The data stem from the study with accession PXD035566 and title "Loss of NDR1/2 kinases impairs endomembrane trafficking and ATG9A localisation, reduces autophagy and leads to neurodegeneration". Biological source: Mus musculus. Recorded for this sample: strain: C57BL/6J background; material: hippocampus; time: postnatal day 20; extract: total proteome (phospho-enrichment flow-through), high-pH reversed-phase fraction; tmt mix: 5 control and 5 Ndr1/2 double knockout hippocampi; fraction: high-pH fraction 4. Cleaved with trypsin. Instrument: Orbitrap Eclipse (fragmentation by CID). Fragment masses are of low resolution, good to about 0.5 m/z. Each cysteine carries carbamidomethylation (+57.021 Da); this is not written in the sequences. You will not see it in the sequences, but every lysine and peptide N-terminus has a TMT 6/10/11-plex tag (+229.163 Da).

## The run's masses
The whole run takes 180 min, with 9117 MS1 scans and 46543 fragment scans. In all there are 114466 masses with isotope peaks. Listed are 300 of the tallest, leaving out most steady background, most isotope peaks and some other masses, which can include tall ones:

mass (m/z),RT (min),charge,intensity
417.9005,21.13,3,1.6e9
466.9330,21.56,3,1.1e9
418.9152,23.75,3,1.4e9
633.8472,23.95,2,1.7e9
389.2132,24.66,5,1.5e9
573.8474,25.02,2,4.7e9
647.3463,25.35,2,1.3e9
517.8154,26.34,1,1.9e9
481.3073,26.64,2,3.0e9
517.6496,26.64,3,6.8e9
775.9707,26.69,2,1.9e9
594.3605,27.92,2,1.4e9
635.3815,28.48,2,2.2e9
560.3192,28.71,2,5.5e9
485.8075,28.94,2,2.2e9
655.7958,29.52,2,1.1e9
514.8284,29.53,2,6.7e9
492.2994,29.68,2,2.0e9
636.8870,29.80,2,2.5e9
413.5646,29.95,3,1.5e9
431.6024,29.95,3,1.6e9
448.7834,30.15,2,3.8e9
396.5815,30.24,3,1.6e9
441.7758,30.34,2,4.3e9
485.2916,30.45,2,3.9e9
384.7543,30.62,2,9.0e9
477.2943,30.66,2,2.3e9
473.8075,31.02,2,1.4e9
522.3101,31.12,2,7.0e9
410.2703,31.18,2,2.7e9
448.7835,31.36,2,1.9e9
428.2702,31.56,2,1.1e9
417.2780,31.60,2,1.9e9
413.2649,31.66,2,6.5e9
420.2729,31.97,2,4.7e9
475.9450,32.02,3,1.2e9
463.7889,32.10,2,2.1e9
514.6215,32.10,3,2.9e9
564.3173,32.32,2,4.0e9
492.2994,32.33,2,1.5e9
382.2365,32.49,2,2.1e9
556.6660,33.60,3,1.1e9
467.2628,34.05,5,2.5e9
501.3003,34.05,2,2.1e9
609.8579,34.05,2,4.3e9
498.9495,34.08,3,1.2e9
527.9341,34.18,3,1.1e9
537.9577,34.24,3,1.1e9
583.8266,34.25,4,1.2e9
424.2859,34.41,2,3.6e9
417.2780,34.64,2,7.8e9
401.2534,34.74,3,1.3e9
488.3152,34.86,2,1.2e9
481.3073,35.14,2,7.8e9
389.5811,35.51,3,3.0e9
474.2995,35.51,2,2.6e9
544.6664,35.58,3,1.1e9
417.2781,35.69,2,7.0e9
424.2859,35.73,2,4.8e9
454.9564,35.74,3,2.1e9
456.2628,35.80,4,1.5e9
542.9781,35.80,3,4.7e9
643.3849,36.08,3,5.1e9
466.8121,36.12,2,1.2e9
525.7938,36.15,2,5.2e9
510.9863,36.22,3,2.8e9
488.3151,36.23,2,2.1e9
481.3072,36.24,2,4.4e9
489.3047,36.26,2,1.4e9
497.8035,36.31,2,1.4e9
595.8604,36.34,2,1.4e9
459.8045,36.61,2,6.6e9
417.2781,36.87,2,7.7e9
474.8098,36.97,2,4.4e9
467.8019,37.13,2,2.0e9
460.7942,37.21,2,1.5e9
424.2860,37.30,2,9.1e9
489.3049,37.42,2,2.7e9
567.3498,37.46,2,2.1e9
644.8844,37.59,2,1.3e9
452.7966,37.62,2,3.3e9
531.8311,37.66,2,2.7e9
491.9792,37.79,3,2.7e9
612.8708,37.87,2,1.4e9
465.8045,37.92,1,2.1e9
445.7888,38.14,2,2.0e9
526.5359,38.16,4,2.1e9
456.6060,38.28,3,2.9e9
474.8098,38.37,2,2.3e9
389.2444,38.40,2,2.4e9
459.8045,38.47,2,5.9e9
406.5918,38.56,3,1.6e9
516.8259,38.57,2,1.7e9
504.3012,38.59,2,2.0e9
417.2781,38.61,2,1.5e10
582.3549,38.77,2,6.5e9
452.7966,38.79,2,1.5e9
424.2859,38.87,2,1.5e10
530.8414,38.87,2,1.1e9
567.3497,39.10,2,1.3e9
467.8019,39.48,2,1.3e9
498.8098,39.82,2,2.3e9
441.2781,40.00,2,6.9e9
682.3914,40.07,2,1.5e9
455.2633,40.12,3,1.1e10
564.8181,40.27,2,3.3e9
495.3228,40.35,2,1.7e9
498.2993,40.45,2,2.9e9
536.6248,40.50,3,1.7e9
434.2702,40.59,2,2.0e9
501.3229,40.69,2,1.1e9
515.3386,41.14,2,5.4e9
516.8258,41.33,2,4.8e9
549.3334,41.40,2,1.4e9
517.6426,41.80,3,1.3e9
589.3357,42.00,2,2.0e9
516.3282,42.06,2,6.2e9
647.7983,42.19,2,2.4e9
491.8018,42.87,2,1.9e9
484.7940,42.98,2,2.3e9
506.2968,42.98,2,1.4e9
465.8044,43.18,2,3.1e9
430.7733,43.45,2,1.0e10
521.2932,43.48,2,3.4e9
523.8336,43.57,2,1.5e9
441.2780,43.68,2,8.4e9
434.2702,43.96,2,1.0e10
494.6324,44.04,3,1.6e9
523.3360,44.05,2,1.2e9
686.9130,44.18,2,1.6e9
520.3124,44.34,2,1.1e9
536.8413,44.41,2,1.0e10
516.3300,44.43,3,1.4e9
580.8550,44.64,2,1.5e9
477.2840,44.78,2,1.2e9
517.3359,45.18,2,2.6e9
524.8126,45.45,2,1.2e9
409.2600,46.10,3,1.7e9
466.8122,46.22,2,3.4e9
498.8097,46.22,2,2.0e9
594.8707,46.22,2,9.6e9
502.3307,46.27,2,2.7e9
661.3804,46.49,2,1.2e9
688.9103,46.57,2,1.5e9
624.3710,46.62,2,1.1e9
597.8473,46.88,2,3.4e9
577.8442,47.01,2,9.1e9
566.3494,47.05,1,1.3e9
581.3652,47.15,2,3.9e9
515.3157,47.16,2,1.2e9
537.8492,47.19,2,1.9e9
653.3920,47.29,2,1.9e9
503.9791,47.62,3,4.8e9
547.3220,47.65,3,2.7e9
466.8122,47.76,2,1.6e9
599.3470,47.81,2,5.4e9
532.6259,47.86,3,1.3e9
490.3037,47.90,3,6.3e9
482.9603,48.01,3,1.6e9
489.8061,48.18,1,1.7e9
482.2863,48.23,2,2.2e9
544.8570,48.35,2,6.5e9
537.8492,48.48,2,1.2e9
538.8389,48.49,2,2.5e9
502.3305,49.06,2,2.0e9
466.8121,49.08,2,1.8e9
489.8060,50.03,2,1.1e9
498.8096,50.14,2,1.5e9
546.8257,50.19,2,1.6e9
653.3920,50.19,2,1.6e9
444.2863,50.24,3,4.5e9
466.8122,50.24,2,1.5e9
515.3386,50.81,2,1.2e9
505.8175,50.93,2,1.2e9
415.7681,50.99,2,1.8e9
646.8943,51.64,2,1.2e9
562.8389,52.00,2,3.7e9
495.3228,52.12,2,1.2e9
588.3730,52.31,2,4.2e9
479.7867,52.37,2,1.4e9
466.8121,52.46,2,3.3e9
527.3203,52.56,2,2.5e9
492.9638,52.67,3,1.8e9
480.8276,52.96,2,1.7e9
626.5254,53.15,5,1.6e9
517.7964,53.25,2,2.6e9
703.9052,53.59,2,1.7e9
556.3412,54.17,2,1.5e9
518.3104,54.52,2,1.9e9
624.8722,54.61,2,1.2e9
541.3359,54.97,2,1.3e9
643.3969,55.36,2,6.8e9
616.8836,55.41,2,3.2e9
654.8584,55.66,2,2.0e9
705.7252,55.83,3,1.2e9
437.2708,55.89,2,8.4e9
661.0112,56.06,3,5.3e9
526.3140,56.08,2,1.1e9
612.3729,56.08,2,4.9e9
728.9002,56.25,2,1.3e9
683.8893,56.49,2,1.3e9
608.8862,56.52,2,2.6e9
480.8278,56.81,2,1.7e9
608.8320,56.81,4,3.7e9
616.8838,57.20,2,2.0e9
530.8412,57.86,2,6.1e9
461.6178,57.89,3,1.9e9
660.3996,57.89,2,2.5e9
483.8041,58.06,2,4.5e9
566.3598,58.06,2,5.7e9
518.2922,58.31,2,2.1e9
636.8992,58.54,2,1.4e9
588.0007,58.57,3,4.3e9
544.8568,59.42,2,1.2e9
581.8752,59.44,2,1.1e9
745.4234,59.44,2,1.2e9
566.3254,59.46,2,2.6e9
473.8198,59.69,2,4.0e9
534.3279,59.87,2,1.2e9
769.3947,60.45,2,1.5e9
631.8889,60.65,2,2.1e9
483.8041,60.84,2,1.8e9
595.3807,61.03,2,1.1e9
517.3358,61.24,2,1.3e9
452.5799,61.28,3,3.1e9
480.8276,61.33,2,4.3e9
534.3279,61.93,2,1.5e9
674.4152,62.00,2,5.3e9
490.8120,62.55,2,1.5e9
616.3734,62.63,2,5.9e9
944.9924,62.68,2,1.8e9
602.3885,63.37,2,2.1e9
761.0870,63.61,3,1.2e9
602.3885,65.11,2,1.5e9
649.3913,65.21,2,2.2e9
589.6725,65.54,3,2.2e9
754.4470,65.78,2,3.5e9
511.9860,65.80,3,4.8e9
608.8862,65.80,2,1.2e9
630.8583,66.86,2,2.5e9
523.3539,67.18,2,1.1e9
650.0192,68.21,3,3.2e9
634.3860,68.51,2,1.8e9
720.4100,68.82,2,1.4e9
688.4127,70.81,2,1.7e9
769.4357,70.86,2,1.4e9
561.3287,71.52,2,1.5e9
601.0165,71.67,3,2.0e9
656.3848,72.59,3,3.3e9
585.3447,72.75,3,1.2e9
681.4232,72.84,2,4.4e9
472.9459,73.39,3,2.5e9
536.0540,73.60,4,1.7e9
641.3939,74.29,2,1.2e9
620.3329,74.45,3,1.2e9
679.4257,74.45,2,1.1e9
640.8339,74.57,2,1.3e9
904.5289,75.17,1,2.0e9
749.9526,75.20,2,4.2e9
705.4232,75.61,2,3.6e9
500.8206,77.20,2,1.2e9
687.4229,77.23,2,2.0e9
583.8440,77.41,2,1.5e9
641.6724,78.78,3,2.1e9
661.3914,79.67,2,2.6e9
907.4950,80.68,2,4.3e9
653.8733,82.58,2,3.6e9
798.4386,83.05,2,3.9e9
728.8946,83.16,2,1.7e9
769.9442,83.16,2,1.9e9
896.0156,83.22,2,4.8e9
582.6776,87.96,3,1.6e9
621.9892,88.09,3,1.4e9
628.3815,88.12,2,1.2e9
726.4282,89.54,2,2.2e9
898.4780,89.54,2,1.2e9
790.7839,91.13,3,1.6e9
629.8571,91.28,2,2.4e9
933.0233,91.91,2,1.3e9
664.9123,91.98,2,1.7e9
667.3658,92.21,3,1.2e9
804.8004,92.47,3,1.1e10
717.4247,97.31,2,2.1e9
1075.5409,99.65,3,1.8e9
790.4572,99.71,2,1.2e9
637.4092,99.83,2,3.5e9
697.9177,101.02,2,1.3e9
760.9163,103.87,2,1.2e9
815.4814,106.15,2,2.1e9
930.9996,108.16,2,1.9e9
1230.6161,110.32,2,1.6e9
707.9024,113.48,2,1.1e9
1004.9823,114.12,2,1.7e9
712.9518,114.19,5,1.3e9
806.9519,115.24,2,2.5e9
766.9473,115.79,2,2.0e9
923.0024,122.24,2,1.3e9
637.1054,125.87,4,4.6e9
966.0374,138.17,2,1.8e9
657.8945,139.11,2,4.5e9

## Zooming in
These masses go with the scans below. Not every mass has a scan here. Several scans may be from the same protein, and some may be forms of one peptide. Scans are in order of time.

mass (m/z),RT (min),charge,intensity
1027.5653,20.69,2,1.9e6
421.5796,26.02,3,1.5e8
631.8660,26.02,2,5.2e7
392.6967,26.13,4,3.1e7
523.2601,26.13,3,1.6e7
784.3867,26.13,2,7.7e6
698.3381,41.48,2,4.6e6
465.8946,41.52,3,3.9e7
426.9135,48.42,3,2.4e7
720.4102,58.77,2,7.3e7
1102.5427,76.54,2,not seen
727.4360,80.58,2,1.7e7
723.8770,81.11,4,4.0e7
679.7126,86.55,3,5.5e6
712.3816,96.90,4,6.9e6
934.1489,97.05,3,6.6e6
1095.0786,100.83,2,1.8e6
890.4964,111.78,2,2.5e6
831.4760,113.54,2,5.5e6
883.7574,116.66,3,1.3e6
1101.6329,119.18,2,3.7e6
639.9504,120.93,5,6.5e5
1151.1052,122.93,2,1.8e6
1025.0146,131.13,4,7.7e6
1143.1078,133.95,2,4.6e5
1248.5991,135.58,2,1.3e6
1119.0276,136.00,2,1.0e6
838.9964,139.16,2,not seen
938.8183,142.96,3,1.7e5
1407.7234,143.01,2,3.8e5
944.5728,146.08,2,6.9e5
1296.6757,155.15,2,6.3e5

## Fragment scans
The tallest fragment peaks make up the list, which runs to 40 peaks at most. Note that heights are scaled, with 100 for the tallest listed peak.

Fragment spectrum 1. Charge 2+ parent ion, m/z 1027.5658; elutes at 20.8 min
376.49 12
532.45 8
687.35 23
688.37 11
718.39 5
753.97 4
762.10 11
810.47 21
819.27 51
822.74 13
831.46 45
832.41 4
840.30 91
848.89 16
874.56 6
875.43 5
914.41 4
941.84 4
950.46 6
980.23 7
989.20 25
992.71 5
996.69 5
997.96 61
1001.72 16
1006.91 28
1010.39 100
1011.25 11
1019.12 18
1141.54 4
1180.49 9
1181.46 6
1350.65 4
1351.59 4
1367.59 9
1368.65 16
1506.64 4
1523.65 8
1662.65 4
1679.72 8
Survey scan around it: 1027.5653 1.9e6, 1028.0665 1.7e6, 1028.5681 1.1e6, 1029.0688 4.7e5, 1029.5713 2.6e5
Best candidate: GERGM[+15.9949]PGLPGPAGTPGK at M+1
Posterior probability: 0.20
Competing matches: GERGMP[+15.9949]GLPGPAGTPGK at M+1, probability 0.15; another sequence or form, probability 0.65
The doubt is over which residue is modified.
Source protein: Collagen alpha-2(V) chain (Col5a2, Q3U962), if the peptide is right
Annotation (top candidate): 1010.39: y(9)+, 819.27: y(15)++, 1523.65: b(14)+, 810.47: y(15)-H2O++, 1506.64: b(14)-NH3+, 1180.49: y(11)+ or b(10)-NH3+, 1011.25: y(9)+ iso1

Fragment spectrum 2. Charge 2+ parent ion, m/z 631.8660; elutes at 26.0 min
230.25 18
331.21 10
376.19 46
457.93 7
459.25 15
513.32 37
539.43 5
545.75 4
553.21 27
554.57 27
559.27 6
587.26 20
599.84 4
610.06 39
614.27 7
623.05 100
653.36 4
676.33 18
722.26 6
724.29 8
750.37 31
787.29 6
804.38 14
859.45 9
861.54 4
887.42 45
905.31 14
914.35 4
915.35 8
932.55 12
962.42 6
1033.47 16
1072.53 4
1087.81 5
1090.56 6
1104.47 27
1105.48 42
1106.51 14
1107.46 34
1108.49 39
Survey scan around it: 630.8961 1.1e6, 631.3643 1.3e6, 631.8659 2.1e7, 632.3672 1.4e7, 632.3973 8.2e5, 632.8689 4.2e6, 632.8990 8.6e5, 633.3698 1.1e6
Best candidate: ATHANYK
Posterior probability: 0.98
Source protein: Huntingtin (Htt, P42859)
Annotation: 376.19: y(1)+, 653.36: y(3)+, 861.54: y(5)+, 962.42: y(6)+, 887.42: b(6)+, 859.45: a(6)+, 724.29: y(4)+ or b(5)+, 623.05: precursor-H2O++

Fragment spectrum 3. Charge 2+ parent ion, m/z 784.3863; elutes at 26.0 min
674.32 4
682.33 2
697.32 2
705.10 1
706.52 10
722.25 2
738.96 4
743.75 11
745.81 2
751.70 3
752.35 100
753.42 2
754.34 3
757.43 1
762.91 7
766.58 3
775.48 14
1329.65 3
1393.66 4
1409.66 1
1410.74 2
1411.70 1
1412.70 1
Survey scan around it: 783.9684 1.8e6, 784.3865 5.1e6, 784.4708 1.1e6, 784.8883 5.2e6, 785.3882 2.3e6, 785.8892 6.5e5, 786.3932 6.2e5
Best candidate: CYEM[+15.9949]ASHLRR
Posterior probability: 0.90
Source protein: Profilin-1 (Pfn1, P62962)
Annotation: 682.33: b(3)+, 1393.66: b(9)+, 697.32: b(9)++, 775.48: precursor-H2O++

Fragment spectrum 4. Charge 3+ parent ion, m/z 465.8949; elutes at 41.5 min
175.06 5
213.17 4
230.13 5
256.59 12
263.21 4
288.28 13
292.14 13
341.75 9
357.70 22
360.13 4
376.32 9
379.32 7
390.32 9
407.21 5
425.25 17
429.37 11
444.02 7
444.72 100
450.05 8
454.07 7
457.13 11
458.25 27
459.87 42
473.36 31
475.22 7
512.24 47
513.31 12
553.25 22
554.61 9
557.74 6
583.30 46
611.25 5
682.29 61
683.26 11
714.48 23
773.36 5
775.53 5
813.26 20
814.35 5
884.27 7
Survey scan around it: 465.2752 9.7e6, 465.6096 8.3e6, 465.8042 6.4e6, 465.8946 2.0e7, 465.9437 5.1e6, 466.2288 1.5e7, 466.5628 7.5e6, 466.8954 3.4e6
Best candidate: CYEMASHLR
Posterior probability: 0.99
Source protein: Profilin-1 (Pfn1, P62962)
Annotation: 175.06: y(1)+, 288.28: y(2)+, 425.25: y(3)+, 213.17: y(3)++, 512.24: y(4)+, 256.59: y(4)++, 583.30: y(5)+, 292.14: y(5)++, 714.48: y(6)+, 357.70: y(6)++, 390.32: b(1)+, 553.25: b(2)+, 682.29: b(3)+, 341.75: b(3)++, 813.26: b(4)+, 884.27: b(5)+, 554.61: b(7)++, 611.25: b(8)++, 459.87: precursor-H2O+++, 513.31: y(4)+ iso1, 683.26: b(3)+ iso1, 814.35: b(4)+ iso1

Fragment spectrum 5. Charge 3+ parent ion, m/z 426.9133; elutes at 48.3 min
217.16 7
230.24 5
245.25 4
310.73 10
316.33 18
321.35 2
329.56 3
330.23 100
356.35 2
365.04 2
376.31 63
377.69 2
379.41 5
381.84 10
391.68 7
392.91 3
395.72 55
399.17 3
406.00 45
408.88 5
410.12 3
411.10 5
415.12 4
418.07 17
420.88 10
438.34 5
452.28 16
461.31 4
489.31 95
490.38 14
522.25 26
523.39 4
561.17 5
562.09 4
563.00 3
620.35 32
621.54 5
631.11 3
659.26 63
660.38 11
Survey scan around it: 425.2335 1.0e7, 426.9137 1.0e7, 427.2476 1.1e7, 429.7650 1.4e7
Best candidate: ATSDADLK
Posterior probability: 0.60
Competing matches: another sequence or form, probability 0.40
Source protein: E3 ubiquitin-protein ligase MYCBP2 (Mycbp2, Q7TPH6), if the peptide is right
Annotation: 376.31: y(1)+, 452.28: b(7)++, 461.31: a(3)+, 395.72: y(5)++ or b(6)++, 489.31: y(2)+ or b(3)+, 420.88: precursor-H2O+++

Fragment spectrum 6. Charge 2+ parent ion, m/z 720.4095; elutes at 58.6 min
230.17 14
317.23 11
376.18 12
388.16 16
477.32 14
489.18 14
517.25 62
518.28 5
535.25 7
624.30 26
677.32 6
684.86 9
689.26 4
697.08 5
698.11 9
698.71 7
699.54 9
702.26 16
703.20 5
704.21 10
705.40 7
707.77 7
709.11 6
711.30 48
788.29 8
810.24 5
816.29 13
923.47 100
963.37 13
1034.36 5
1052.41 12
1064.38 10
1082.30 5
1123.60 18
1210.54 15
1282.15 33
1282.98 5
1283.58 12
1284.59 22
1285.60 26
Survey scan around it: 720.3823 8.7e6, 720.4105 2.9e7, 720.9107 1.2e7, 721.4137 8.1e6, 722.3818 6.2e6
Best candidate: not identified

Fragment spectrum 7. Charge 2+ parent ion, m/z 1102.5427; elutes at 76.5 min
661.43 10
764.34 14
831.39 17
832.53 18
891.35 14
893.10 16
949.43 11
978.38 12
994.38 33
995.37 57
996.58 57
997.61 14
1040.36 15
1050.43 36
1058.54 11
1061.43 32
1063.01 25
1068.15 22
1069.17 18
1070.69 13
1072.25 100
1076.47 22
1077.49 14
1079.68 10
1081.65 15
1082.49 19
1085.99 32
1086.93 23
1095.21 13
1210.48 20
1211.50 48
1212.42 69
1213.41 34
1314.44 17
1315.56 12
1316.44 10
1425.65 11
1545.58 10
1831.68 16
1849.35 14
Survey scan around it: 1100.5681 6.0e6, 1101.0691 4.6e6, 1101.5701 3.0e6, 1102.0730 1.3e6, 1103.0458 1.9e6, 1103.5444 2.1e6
Best candidate: GASCSAQGFDYGLGNNK
Posterior probability: 0.90
Source protein: E3 ubiquitin-protein ligase MYCBP2 (Mycbp2, Q7TPH6)
Annotation: 661.43: y(4)+, 831.39: y(6)+, 994.38: y(7)+, 891.35: b(7)+, 1095.21: b(9)+, 1210.48: b(10)+

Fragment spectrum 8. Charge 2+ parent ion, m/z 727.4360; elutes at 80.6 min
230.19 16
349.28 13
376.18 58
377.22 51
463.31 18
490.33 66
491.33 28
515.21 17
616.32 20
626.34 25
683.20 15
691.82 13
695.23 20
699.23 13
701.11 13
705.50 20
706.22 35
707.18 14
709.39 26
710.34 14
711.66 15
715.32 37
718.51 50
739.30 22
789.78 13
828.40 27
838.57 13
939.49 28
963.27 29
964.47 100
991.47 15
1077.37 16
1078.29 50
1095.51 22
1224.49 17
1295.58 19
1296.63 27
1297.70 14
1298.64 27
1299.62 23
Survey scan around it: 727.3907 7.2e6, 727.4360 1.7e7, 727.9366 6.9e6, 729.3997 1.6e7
Best candidate: EGVTVLYSK
Posterior probability: 0.99
Source protein: HECT-type E3 ubiquitin transferase (Herc1, E9PZP8)
Annotation: 376.18: y(1)+, 463.31: y(2)+, 626.34: y(3)+, 739.30: y(4)+, 838.57: y(5)+, 939.49: y(6)+, 1095.51: y(8)+, 515.21: b(3)+, 616.32: b(4)+, 715.32: b(5)+, 828.40: b(6)+, 991.47: b(7)+, 1078.29: b(8)+, 718.51: precursor-H2O++

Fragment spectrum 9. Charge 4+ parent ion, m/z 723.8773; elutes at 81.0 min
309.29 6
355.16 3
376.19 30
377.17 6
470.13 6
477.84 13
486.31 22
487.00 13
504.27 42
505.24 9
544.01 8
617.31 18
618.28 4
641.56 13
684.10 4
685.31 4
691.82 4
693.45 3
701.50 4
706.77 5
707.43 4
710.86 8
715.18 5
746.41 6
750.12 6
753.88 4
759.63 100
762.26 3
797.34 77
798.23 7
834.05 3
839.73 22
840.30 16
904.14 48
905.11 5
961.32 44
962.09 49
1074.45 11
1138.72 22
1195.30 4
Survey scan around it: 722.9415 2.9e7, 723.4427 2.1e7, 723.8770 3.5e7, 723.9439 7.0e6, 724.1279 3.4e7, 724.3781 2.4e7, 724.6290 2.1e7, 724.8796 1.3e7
Best candidate: QHFISFDSDRSGTVDPQELQK
Posterior probability: 0.90
Source protein: Sorcin (Sri, Q6P069)
Annotation: 376.19: y(1)+, 504.27: y(2)+, 617.31: y(3)+, 309.29: y(3)++, 746.41: y(4)+, 904.14: b(14)++, 961.32: b(15)++, 641.56: b(15)+++, 1074.45: b(17)++, 1138.72: b(18)++, 759.63: b(18)+++, 1195.30: b(19)++, 797.34: b(19)+++, 486.31: y(2)-H2O+ or y(6)++, 839.73: b(20)+++ or y(20)-H2O+++, 377.17: y(1)+ iso1, 505.24: y(2)+ iso1, 618.28: y(3)+ iso1

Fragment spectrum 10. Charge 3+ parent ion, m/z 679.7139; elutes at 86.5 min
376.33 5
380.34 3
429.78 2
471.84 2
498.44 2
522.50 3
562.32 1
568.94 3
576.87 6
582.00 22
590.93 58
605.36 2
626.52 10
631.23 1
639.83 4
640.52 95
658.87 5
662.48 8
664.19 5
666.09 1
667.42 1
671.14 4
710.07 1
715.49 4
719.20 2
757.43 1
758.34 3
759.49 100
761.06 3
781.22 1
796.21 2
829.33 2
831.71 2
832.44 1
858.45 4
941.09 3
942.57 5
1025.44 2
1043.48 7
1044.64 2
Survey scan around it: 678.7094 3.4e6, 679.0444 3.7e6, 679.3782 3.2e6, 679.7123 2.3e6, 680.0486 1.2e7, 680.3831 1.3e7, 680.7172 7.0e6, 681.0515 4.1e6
Best candidate: no peptide assigned

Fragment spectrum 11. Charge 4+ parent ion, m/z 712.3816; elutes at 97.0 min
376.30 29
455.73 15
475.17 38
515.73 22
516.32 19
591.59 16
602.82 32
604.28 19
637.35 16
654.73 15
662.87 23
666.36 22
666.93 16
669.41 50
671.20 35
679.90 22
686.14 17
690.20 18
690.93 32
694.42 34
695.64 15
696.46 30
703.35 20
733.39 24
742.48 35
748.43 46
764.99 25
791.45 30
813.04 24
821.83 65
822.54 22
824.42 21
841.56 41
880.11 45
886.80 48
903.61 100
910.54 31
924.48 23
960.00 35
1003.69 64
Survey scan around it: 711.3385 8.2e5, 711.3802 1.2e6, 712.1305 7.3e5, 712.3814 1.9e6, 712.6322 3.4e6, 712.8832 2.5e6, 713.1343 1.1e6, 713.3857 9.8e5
Best candidate: LLQTGVSLYNTSHGFHEEEVK
Posterior probability: 0.99
Source protein: Ethylmalonyl-CoA decarboxylase (Echdc1, Q9D9V3)
Annotation: 376.30: y(1)+, 604.28: y(3)+, 733.39: y(4)+, 764.99: y(11)++, 821.83: y(12)++, 903.61: y(13)++, 960.00: y(14)++, 1003.69: y(15)++, 669.41: y(15)+++, 742.48: b(5)+, 841.56: b(6)+, 924.48: b(15)++, 748.43: b(18)+++, 791.45: b(19)+++, 813.04: y(12)-H2O++, 910.54: b(7)-H2O+, 824.42: b(6)-NH3+ or b(20)+++

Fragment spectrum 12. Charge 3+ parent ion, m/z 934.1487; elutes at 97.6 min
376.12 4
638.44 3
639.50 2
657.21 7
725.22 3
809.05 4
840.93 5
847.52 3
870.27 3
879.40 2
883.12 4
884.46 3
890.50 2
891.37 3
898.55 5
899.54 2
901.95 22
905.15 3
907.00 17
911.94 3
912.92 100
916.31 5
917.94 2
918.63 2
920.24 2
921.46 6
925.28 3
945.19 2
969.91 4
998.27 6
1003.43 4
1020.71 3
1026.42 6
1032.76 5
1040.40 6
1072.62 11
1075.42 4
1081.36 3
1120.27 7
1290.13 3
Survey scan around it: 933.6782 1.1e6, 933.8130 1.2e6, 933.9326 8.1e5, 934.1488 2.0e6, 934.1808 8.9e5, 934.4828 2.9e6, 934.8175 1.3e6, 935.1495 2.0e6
Best candidate: SGPADSFNDRVFASEM[+15.9949]NAGIIK
Posterior probability: 0.90
Source protein: Leucine--tRNA ligase, cytoplasmic (Lars1, Q8BMJ2)
Annotation: 376.12: y(1)+, 898.55: y(14)++, 1072.62: y(17)++, 657.21: b(5)+, 891.37: b(7)+

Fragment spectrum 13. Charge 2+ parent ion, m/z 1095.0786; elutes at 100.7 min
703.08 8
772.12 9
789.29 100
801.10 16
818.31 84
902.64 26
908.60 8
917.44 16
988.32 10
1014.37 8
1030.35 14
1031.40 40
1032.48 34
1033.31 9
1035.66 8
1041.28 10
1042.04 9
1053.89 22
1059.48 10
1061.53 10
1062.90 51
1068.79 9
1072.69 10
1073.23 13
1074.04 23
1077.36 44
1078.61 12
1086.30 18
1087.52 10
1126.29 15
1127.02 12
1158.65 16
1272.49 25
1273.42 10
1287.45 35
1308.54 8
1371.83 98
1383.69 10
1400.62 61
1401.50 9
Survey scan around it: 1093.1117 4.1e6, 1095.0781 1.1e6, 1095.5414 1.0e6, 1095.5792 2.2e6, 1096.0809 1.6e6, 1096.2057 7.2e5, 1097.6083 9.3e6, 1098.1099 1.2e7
Best candidate: SNNGTDVNAGQIPQLLYR
Posterior probability: 0.90
Source protein: E3 ubiquitin-protein ligase MYCBP2 (Mycbp2, Q7TPH6)
Annotation: 789.29: y(6)+, 902.64: y(7)+, 1030.35: y(8)+, 1158.65: y(10)+, 1272.49: y(11)+, 1371.83: y(12)+, 703.08: b(5)+, 818.31: b(6)+, 917.44: b(7)+, 1031.40: b(8)+, 1287.45: b(11)+, 1400.62: b(12)+, 801.10: b(6)-NH3+, 1014.37: b(8)-NH3+, 1383.69: b(12)-NH3+, 1086.30: precursor-H2O++, 1273.42: y(11)+ iso1, 1401.50: b(12)+ iso1

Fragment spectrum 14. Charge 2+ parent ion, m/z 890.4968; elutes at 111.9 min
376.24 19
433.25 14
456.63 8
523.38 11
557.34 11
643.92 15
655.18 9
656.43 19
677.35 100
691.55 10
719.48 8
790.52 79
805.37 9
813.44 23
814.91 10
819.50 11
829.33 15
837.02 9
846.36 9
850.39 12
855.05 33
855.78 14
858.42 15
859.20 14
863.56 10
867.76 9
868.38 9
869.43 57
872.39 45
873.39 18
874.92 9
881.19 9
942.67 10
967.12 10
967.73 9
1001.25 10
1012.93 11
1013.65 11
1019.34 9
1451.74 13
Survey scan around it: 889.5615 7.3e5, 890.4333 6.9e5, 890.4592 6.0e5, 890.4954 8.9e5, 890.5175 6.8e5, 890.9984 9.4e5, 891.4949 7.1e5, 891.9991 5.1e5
Best candidate: VIELENW[+3.9949]TEGK
Posterior probability: 0.35
Competing matches: another sequence or form, probability 0.65
Source protein: Ethylmalonyl-CoA decarboxylase (Echdc1, Q9D9V3), if the peptide is right
Annotation: 376.24: y(1)+, 433.25: y(2)+, 1451.74: y(10)+, 813.44: b(5)+, 656.43: a(4)+

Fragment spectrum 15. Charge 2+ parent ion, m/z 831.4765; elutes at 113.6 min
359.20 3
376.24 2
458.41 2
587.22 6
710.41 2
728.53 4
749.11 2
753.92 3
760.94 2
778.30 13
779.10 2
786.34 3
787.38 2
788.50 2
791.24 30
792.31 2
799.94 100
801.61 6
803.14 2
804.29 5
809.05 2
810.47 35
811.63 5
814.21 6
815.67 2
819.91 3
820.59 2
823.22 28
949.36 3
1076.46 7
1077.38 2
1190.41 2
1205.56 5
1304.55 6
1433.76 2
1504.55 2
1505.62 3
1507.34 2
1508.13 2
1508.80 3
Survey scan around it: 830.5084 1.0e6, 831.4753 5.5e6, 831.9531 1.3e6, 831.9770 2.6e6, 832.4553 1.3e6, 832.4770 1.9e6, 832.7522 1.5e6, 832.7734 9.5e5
Best candidate: ENIIDLSNASK
Posterior probability: 0.35
Competing matches: another sequence or form, probability 0.65
Source protein: Major urinary protein 19 (Mup19, A9C497), if the peptide is right
Annotation: 376.24: y(1)+, 1076.46: y(8)+, 814.21: b(5)+, 786.34: a(5)+, 823.22: precursor-NH3++, 1077.38: y(8)+ iso1

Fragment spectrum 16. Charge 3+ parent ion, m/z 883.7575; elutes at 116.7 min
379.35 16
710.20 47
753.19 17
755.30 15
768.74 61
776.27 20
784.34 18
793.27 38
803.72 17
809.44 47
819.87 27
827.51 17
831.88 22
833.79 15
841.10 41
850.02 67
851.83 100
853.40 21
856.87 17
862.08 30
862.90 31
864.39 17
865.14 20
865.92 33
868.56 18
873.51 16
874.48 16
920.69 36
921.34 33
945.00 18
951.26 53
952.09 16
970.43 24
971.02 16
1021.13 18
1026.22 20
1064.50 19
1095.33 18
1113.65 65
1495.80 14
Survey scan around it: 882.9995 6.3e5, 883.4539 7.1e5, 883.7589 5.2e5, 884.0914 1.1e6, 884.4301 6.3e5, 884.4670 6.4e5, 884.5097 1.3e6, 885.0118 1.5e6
Best candidate: HGESICLSPCNTLAAVTDDFGR
Posterior probability: 0.90
Source protein: Rab3 GTPase-activating protein non-catalytic subunit (Rab3gap2, Q8BMG7)
Annotation: 379.35: y(3)+, 710.20: y(6)+, 809.44: y(7)+, 951.26: y(9)+, 1064.50: y(10)+, 768.74: y(14)++, 1113.65: y(20)++, 753.19: b(5)+, 1026.22: b(7)+, 793.27: b(12)++, 850.02: b(13)++, 920.69: b(15)++, 970.43: b(16)++, 1021.13: b(17)++, 784.34: b(12)-H2O++, 841.10: b(13)-H2O++, 952.09: y(9)+ iso1

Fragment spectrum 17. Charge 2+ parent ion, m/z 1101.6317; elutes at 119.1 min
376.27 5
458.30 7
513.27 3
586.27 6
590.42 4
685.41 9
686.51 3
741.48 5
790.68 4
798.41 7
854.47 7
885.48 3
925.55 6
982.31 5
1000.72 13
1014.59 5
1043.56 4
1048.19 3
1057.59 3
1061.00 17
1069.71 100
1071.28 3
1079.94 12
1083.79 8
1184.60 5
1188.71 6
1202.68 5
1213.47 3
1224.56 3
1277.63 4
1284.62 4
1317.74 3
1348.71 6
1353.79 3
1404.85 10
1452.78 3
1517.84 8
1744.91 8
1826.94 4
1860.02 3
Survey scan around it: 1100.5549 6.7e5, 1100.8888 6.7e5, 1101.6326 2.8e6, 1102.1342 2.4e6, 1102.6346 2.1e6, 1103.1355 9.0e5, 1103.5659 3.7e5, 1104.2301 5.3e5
Best candidate: IDGAVISESTPIAETIK
Posterior probability: 0.99
Source protein: Lamina-associated polypeptide 2, isoforms beta/delta/epsilon/gamma (Tmpo, Q61029)
Annotation: 376.27: y(1)+, 590.42: y(3)+, 790.68: y(5)+, 1000.72: y(7)+, 1188.71: y(9)+, 1317.74: y(10)+, 1404.85: y(11)+, 1517.84: y(12)+, 1744.91: y(15)+, 1860.02: y(16)+, 458.30: b(2)+, 586.27: b(4)+, 685.41: b(5)+, 798.41: b(6)+, 885.48: b(7)+, 1014.59: b(8)+, 1202.68: b(10)+, 1826.94: b(16)+, 1083.79: y(8)-H2O+, 1184.60: b(10)-H2O+, 686.51: b(5)+ iso1

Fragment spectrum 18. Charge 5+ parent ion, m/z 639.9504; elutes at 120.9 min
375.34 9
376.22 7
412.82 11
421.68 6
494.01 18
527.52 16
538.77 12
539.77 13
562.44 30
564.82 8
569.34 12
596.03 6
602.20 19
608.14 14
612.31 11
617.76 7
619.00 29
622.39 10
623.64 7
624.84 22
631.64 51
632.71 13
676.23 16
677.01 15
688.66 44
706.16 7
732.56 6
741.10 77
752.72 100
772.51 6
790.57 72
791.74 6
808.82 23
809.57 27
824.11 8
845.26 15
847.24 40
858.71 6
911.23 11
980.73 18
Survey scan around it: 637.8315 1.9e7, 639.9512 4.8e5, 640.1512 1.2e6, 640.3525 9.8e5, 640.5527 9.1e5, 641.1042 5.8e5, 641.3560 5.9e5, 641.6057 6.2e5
Best candidate: GYRDAQVGWIQIVEDLHERVPEK
Posterior probability: 0.99
Source protein: Rab3 GTPase-activating protein non-catalytic subunit (Rab3gap2, Q8BMG7)
Annotation: 602.20: y(3)+, 494.01: y(6)++, 562.44: y(7)++, 619.00: y(8)++, 741.10: y(10)++, 790.57: y(11)++, 527.52: y(11)+++, 847.24: y(12)++, 911.23: y(13)++, 538.77: b(8)++, 631.64: b(9)++, 688.66: b(10)++, 752.72: b(11)++, 808.82: b(12)++, 858.71: b(13)++, 980.73: b(15)++

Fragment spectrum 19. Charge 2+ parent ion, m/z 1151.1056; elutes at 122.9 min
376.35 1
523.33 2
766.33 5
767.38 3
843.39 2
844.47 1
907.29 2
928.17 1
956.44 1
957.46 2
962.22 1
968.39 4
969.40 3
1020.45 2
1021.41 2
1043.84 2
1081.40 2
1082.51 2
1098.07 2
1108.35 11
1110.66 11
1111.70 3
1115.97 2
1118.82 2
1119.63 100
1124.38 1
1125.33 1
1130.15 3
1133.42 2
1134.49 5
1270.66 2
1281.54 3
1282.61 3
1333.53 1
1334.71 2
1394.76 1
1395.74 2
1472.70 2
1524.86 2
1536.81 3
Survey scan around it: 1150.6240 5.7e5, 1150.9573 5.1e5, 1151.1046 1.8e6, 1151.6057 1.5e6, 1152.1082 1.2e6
Best candidate: M[+15.9949]SNSLEISLISDNEFK
Posterior probability: 0.90
Source protein: Glycerophosphocholine phosphodiesterase GPCPD1 (Gpcpd1, Q8C0L9)
Annotation: 766.33: y(4)+, 968.39: y(6)+, 1281.54: y(9)+, 1020.45: b(7)+, 767.38: y(4)+ iso1, 969.40: y(6)+ iso1

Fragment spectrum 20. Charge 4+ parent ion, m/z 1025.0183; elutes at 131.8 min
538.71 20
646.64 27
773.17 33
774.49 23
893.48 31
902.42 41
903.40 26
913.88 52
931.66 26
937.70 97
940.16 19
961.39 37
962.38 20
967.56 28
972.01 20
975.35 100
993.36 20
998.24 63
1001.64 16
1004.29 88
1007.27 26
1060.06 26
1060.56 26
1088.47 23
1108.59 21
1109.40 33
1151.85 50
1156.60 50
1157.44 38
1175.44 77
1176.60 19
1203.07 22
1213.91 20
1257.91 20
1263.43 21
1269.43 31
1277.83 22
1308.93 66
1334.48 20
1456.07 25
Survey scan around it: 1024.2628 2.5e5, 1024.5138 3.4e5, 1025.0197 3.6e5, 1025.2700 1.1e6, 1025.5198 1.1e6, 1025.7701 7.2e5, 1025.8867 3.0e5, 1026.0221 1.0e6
Best candidate: YSPGSLQILDQLQLPEHCHYEALSSVQQASEAIR
Posterior probability: 0.90
Source protein: Methylthioribose-1-phosphate isomerase (Mri1, Q9CQT1)
Annotation: 774.49: y(7)+, 902.42: y(8)+, 1001.64: y(9)+, 1088.47: y(10)+, 1175.44: y(11)+, 975.35: y(17)++, 1156.60: y(20)++, 903.40: y(8)+ iso1, 1176.60: y(11)+ iso1

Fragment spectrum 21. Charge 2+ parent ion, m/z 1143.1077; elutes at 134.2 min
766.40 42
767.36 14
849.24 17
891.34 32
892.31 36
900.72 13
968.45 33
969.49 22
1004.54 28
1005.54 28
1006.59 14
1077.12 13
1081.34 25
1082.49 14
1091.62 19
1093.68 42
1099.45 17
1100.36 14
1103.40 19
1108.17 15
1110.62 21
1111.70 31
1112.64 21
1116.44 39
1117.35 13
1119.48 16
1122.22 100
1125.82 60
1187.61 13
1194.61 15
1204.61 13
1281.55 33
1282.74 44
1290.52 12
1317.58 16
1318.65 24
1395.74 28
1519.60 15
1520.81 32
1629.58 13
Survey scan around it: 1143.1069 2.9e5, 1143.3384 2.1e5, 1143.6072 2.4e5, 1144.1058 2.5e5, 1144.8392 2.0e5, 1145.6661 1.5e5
Against scan 19, this peptide measures about 16.00 Da lighter. Recurring here: scan 19's y(4)+, y(6)+ and y(9)+. Moved by the same mass: that scan's b(7)+ to 1004.54.
Best candidate: MSNSLEISLISDNEFK
Posterior probability: 0.90
Source protein: Glycerophosphocholine phosphodiesterase GPCPD1 (Gpcpd1, Q8C0L9)
Annotation: 766.40: y(4)+, 968.45: y(6)+, 1081.34: y(7)+, 1194.61: y(8)+, 1281.55: y(9)+, 891.34: b(6)+, 1004.54: b(7)+, 1091.62: b(8)+, 1204.61: b(9)+, 1317.58: b(10)+, 1519.60: b(12)+, 1187.61: b(9)-NH3+, 767.36: y(4)+ iso1, 969.49: y(6)+ iso1, 1082.49: y(7)+ iso1

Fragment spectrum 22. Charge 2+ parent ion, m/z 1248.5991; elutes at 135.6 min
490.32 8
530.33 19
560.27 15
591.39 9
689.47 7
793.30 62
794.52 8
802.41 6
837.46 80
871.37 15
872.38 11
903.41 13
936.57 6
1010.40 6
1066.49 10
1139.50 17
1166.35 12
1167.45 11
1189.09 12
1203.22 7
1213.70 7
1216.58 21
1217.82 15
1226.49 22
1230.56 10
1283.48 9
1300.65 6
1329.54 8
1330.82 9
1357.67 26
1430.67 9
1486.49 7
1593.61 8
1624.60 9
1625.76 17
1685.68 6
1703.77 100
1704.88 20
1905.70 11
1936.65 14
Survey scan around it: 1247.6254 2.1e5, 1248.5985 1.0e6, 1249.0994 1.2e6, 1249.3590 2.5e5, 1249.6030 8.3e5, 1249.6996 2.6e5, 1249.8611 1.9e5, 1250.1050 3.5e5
Best candidate: LFTSDGCEGSFYTLESLNAR
Posterior probability: 0.99
Source protein: Huntingtin (Htt, P42859)
Annotation: 560.27: y(5)+, 689.47: y(6)+, 802.41: y(7)+, 903.41: y(8)+, 1066.49: y(9)+, 1213.70: y(10)+, 1300.65: y(11)+, 1357.67: y(12)+, 1486.49: y(13)+, 1703.77: y(15)+, 1905.70: y(17)+, 490.32: b(2)+, 591.39: b(3)+, 793.30: b(5)+, 1010.40: b(7)+, 1139.50: b(8)+, 1283.48: b(10)+, 1430.67: b(11)+, 1593.61: b(12)+, 1936.65: b(15)+, 1685.68: y(15)-H2O+, 1704.88: y(15)+ iso1

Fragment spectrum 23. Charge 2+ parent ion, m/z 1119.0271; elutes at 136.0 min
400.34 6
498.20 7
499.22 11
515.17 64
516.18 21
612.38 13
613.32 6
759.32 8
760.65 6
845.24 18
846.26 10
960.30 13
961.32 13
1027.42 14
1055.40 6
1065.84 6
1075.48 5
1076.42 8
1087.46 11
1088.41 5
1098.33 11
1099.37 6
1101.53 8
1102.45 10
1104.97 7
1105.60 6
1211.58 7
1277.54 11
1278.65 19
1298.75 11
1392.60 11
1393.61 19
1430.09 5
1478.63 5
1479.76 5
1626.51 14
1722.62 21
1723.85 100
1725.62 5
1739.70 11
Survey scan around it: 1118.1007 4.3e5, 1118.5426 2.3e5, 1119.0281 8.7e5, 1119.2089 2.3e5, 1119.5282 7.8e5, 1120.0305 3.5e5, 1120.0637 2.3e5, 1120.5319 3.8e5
Best candidate: GLVIFCWGDDTNDPENR
Posterior probability: 0.99
Source protein: Glycerophosphocholine phosphodiesterase GPCPD1 (Gpcpd1, Q8C0L9)
Annotation: 515.17: y(4)+, 845.24: y(7)+, 960.30: y(8)+, 1075.48: y(9)+, 1478.63: y(12)+, 400.34: b(2)+, 499.22: b(3)+, 612.38: b(4)+, 759.32: b(5)+, 1105.60: b(7)+, 1277.54: b(9)+, 1392.60: b(10)+, 1722.62: b(13)+, 498.20: y(4)-NH3+, 1087.46: b(7)-H2O+, 516.18: y(4)+ iso1, 613.32: b(4)+ iso1, 846.26: y(7)+ iso1, 1088.41: b(7)-H2O+ iso1, 1479.76: y(12)+ iso1

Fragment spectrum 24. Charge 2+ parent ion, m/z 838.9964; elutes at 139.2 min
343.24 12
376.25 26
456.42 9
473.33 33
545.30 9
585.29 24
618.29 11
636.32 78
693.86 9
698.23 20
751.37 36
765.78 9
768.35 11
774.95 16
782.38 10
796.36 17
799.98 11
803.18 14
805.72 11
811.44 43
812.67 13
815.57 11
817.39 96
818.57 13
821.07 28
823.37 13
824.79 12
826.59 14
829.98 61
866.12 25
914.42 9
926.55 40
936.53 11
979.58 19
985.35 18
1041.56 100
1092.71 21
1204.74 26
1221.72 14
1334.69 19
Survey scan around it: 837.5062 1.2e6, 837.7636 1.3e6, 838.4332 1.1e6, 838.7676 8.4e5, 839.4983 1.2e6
Best candidate: IIQ[+0.9840]LLDDYPK
Posterior probability: 0.99
Source protein: Large ribosomal subunit protein uL10 (Rplp0, P14869)
Annotation: 376.25: y(1)+, 473.33: y(2)+, 636.32: y(3)+, 751.37: y(4)+, 979.58: y(6)+, 1092.71: y(7)+, 1221.72: y(8)+, 1334.69: y(9)+, 343.24: b(1)+, 456.42: b(2)+, 585.29: b(3)+, 698.23: b(4)+, 811.44: b(5)+, 926.55: b(6)+, 1041.56: b(7)+, 1204.74: b(8)+, 618.29: y(3)-H2O+, 829.98: precursor-H2O++

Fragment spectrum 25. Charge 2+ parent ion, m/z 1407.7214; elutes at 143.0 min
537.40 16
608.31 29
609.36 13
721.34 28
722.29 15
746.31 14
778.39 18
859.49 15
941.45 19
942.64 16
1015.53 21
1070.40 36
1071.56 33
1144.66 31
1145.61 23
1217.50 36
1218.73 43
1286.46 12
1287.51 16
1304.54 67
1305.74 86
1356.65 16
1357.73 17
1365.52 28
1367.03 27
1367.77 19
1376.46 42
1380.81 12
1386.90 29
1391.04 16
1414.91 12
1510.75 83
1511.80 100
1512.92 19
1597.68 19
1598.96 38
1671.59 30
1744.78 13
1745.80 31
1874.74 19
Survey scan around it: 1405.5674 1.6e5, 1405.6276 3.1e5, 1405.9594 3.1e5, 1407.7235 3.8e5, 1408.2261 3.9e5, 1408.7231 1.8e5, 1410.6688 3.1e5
Best candidate: CFAIGYEFSPGPDEGVIQLEK
Posterior probability: 0.99
Source protein: E3 ubiquitin-protein ligase MYCBP2 (Mycbp2, Q7TPH6)
Annotation: 746.31: y(4)+, 859.49: y(5)+, 1015.53: y(7)+, 1144.66: y(8)+, 1356.65: y(10)+, 1510.75: y(12)+, 1597.68: y(13)+, 1744.78: y(14)+, 537.40: b(2)+, 608.31: b(3)+, 721.34: b(4)+, 778.39: b(5)+, 941.45: b(6)+, 1070.40: b(7)+, 1217.50: b(8)+, 1304.54: b(9)+, 1286.46: b(9)-H2O+, 1287.51: b(9)-NH3+, 609.36: b(3)+ iso1, 722.29: b(4)+ iso1, 1145.61: y(8)+ iso1

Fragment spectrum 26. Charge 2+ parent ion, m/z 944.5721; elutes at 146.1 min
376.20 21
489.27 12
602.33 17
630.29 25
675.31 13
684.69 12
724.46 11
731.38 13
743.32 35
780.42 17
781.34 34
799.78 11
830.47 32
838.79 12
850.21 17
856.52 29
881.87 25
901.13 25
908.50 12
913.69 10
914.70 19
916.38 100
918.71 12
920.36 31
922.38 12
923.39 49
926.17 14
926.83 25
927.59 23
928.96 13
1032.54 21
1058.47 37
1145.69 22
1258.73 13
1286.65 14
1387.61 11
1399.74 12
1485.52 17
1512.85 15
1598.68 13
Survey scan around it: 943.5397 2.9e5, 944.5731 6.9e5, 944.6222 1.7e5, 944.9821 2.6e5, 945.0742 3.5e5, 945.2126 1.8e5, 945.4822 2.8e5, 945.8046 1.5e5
Best candidate: GTIEILSDVQ[+0.9840]LIK
Posterior probability: 0.99
Source protein: Large ribosomal subunit protein uL10 (Rplp0, P14869)
Annotation: 376.20: y(1)+, 489.27: y(2)+, 602.33: y(3)+, 731.38: y(4)+, 830.47: y(5)+, 1032.54: y(7)+, 1145.69: y(8)+, 1258.73: y(9)+, 1387.61: y(10)+, 630.29: b(4)+, 743.32: b(5)+, 856.52: b(6)+, 1058.47: b(8)+, 1286.65: b(10)+, 1399.74: b(11)+, 1512.85: b(12)+

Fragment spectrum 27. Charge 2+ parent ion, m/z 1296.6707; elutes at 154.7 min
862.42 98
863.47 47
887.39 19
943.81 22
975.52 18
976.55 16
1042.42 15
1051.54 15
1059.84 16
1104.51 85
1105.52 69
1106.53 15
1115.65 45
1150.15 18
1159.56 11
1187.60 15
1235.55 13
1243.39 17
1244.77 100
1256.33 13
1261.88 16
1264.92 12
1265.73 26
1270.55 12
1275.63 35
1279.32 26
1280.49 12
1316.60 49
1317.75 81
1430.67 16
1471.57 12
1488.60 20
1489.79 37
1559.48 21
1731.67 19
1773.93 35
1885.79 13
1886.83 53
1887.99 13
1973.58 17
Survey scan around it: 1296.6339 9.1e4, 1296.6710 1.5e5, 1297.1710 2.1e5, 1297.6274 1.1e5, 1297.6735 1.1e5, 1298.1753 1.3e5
Best candidate: FRTIDIEPDIETLLSQQSGNS
Posterior probability: 0.90
Source protein: Glutathione peroxidase 1 (Gpx1, P11352)
Annotation: 1488.60: y(14)+, 862.42: b(5)+, 975.52: b(6)+, 1104.51: b(7)+, 1316.60: b(9)+, 1471.57: y(14)-NH3+, 863.47: b(5)+ iso1, 1105.52: b(7)+ iso1

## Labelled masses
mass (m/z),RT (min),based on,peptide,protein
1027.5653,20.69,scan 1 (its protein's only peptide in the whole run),GERGM[+15.9949]PGLPGPAGTPGK at M+1 (only a guess),"Col5a2, if the peptide is right (rests on one peptide)"
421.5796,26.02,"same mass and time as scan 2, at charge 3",ATHANYK,Htt
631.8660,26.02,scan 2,ATHANYK,Htt
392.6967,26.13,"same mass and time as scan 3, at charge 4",CYEM[+15.9949]ASHLRR,Pfn1
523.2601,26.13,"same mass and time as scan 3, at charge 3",CYEM[+15.9949]ASHLRR,Pfn1
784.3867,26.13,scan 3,CYEM[+15.9949]ASHLRR,Pfn1
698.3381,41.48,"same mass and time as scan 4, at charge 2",CYEMASHLR,Pfn1
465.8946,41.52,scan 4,CYEMASHLR,Pfn1
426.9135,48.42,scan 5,ATSDADLK (uncertain),"Mycbp2, if the peptide is right"
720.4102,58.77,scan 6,no label,-
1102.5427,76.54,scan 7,GASCSAQGFDYGLGNNK,Mycbp2
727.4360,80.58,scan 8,EGVTVLYSK,Herc1
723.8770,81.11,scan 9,QHFISFDSDRSGTVDPQELQK,Sri
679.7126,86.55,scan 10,no label,-
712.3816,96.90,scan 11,LLQTGVSLYNTSHGFHEEEVK,Echdc1
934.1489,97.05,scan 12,SGPADSFNDRVFASEM[+15.9949]NAGIIK,Lars1
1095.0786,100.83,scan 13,SNNGTDVNAGQIPQLLYR,Mycbp2
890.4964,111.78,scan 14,VIELENW[+3.9949]TEGK (only a guess),"Echdc1, if the peptide is right"
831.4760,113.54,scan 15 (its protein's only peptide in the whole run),ENIIDLSNASK (only a guess),"Mup19, if the peptide is right (rests on one peptide)"
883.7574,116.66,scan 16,HGESICLSPCNTLAAVTDDFGR,Rab3gap2
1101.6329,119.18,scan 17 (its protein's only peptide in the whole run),IDGAVISESTPIAETIK,Tmpo (rests on one peptide)
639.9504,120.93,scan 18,GYRDAQVGWIQIVEDLHERVPEK,Rab3gap2
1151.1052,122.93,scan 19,M[+15.9949]SNSLEISLISDNEFK,Gpcpd1
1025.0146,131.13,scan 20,YSPGSLQILDQLQLPEHCHYEALSSVQQASEAIR,Mri1
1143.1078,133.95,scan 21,MSNSLEISLISDNEFK,Gpcpd1
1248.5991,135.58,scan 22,LFTSDGCEGSFYTLESLNAR,Htt
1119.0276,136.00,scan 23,GLVIFCWGDDTNDPENR,Gpcpd1
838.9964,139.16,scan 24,IIQ[+0.9840]LLDDYPK,Rplp0
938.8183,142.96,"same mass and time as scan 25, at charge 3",CFAIGYEFSPGPDEGVIQLEK,Mycbp2
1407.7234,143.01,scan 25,CFAIGYEFSPGPDEGVIQLEK,Mycbp2
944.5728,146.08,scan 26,GTIEILSDVQ[+0.9840]LIK,Rplp0
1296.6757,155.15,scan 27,FRTIDIEPDIETLLSQQSGNS,Gpx1

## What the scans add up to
- Scans 2 and 22: 2 peptides of Huntingtin (Htt, P42859). These scans cover residues 1225-1231 and 1781-1800 of its 3119 residues.
- Scans 3 and 4: 2 peptides of Profilin-1 (Pfn1, P62962). These scans cover residues 128-137 of its 140 residues.
- Scans 7, 13 and 25: 3 peptides of E3 ubiquitin-protein ligase MYCBP2 (Mycbp2, Q7TPH6). These scans cover residues 1368-1385, 2137-2157 and 2717-2733 of its 4749 residues. Scan 5 may belong here too.
- Scans 16 and 18: 2 peptides of Rab3 GTPase-activating protein non-catalytic subunit (Rab3gap2, Q8BMG7). These scans cover residues 384-405 and 422-444 of its 1366 residues.
- Scans 19, 21 and 23: 2 peptides of Glycerophosphocholine phosphodiesterase GPCPD1 (Gpcpd1, Q8C0L9). These scans cover residues 185-200 and 582-598 of its 675 residues.
- Scans 24 and 26: 2 peptides of Large ribosomal subunit protein uL10 (Rplp0, P14869). These scans cover residues 17-26 and 150-162 of its 317 residues.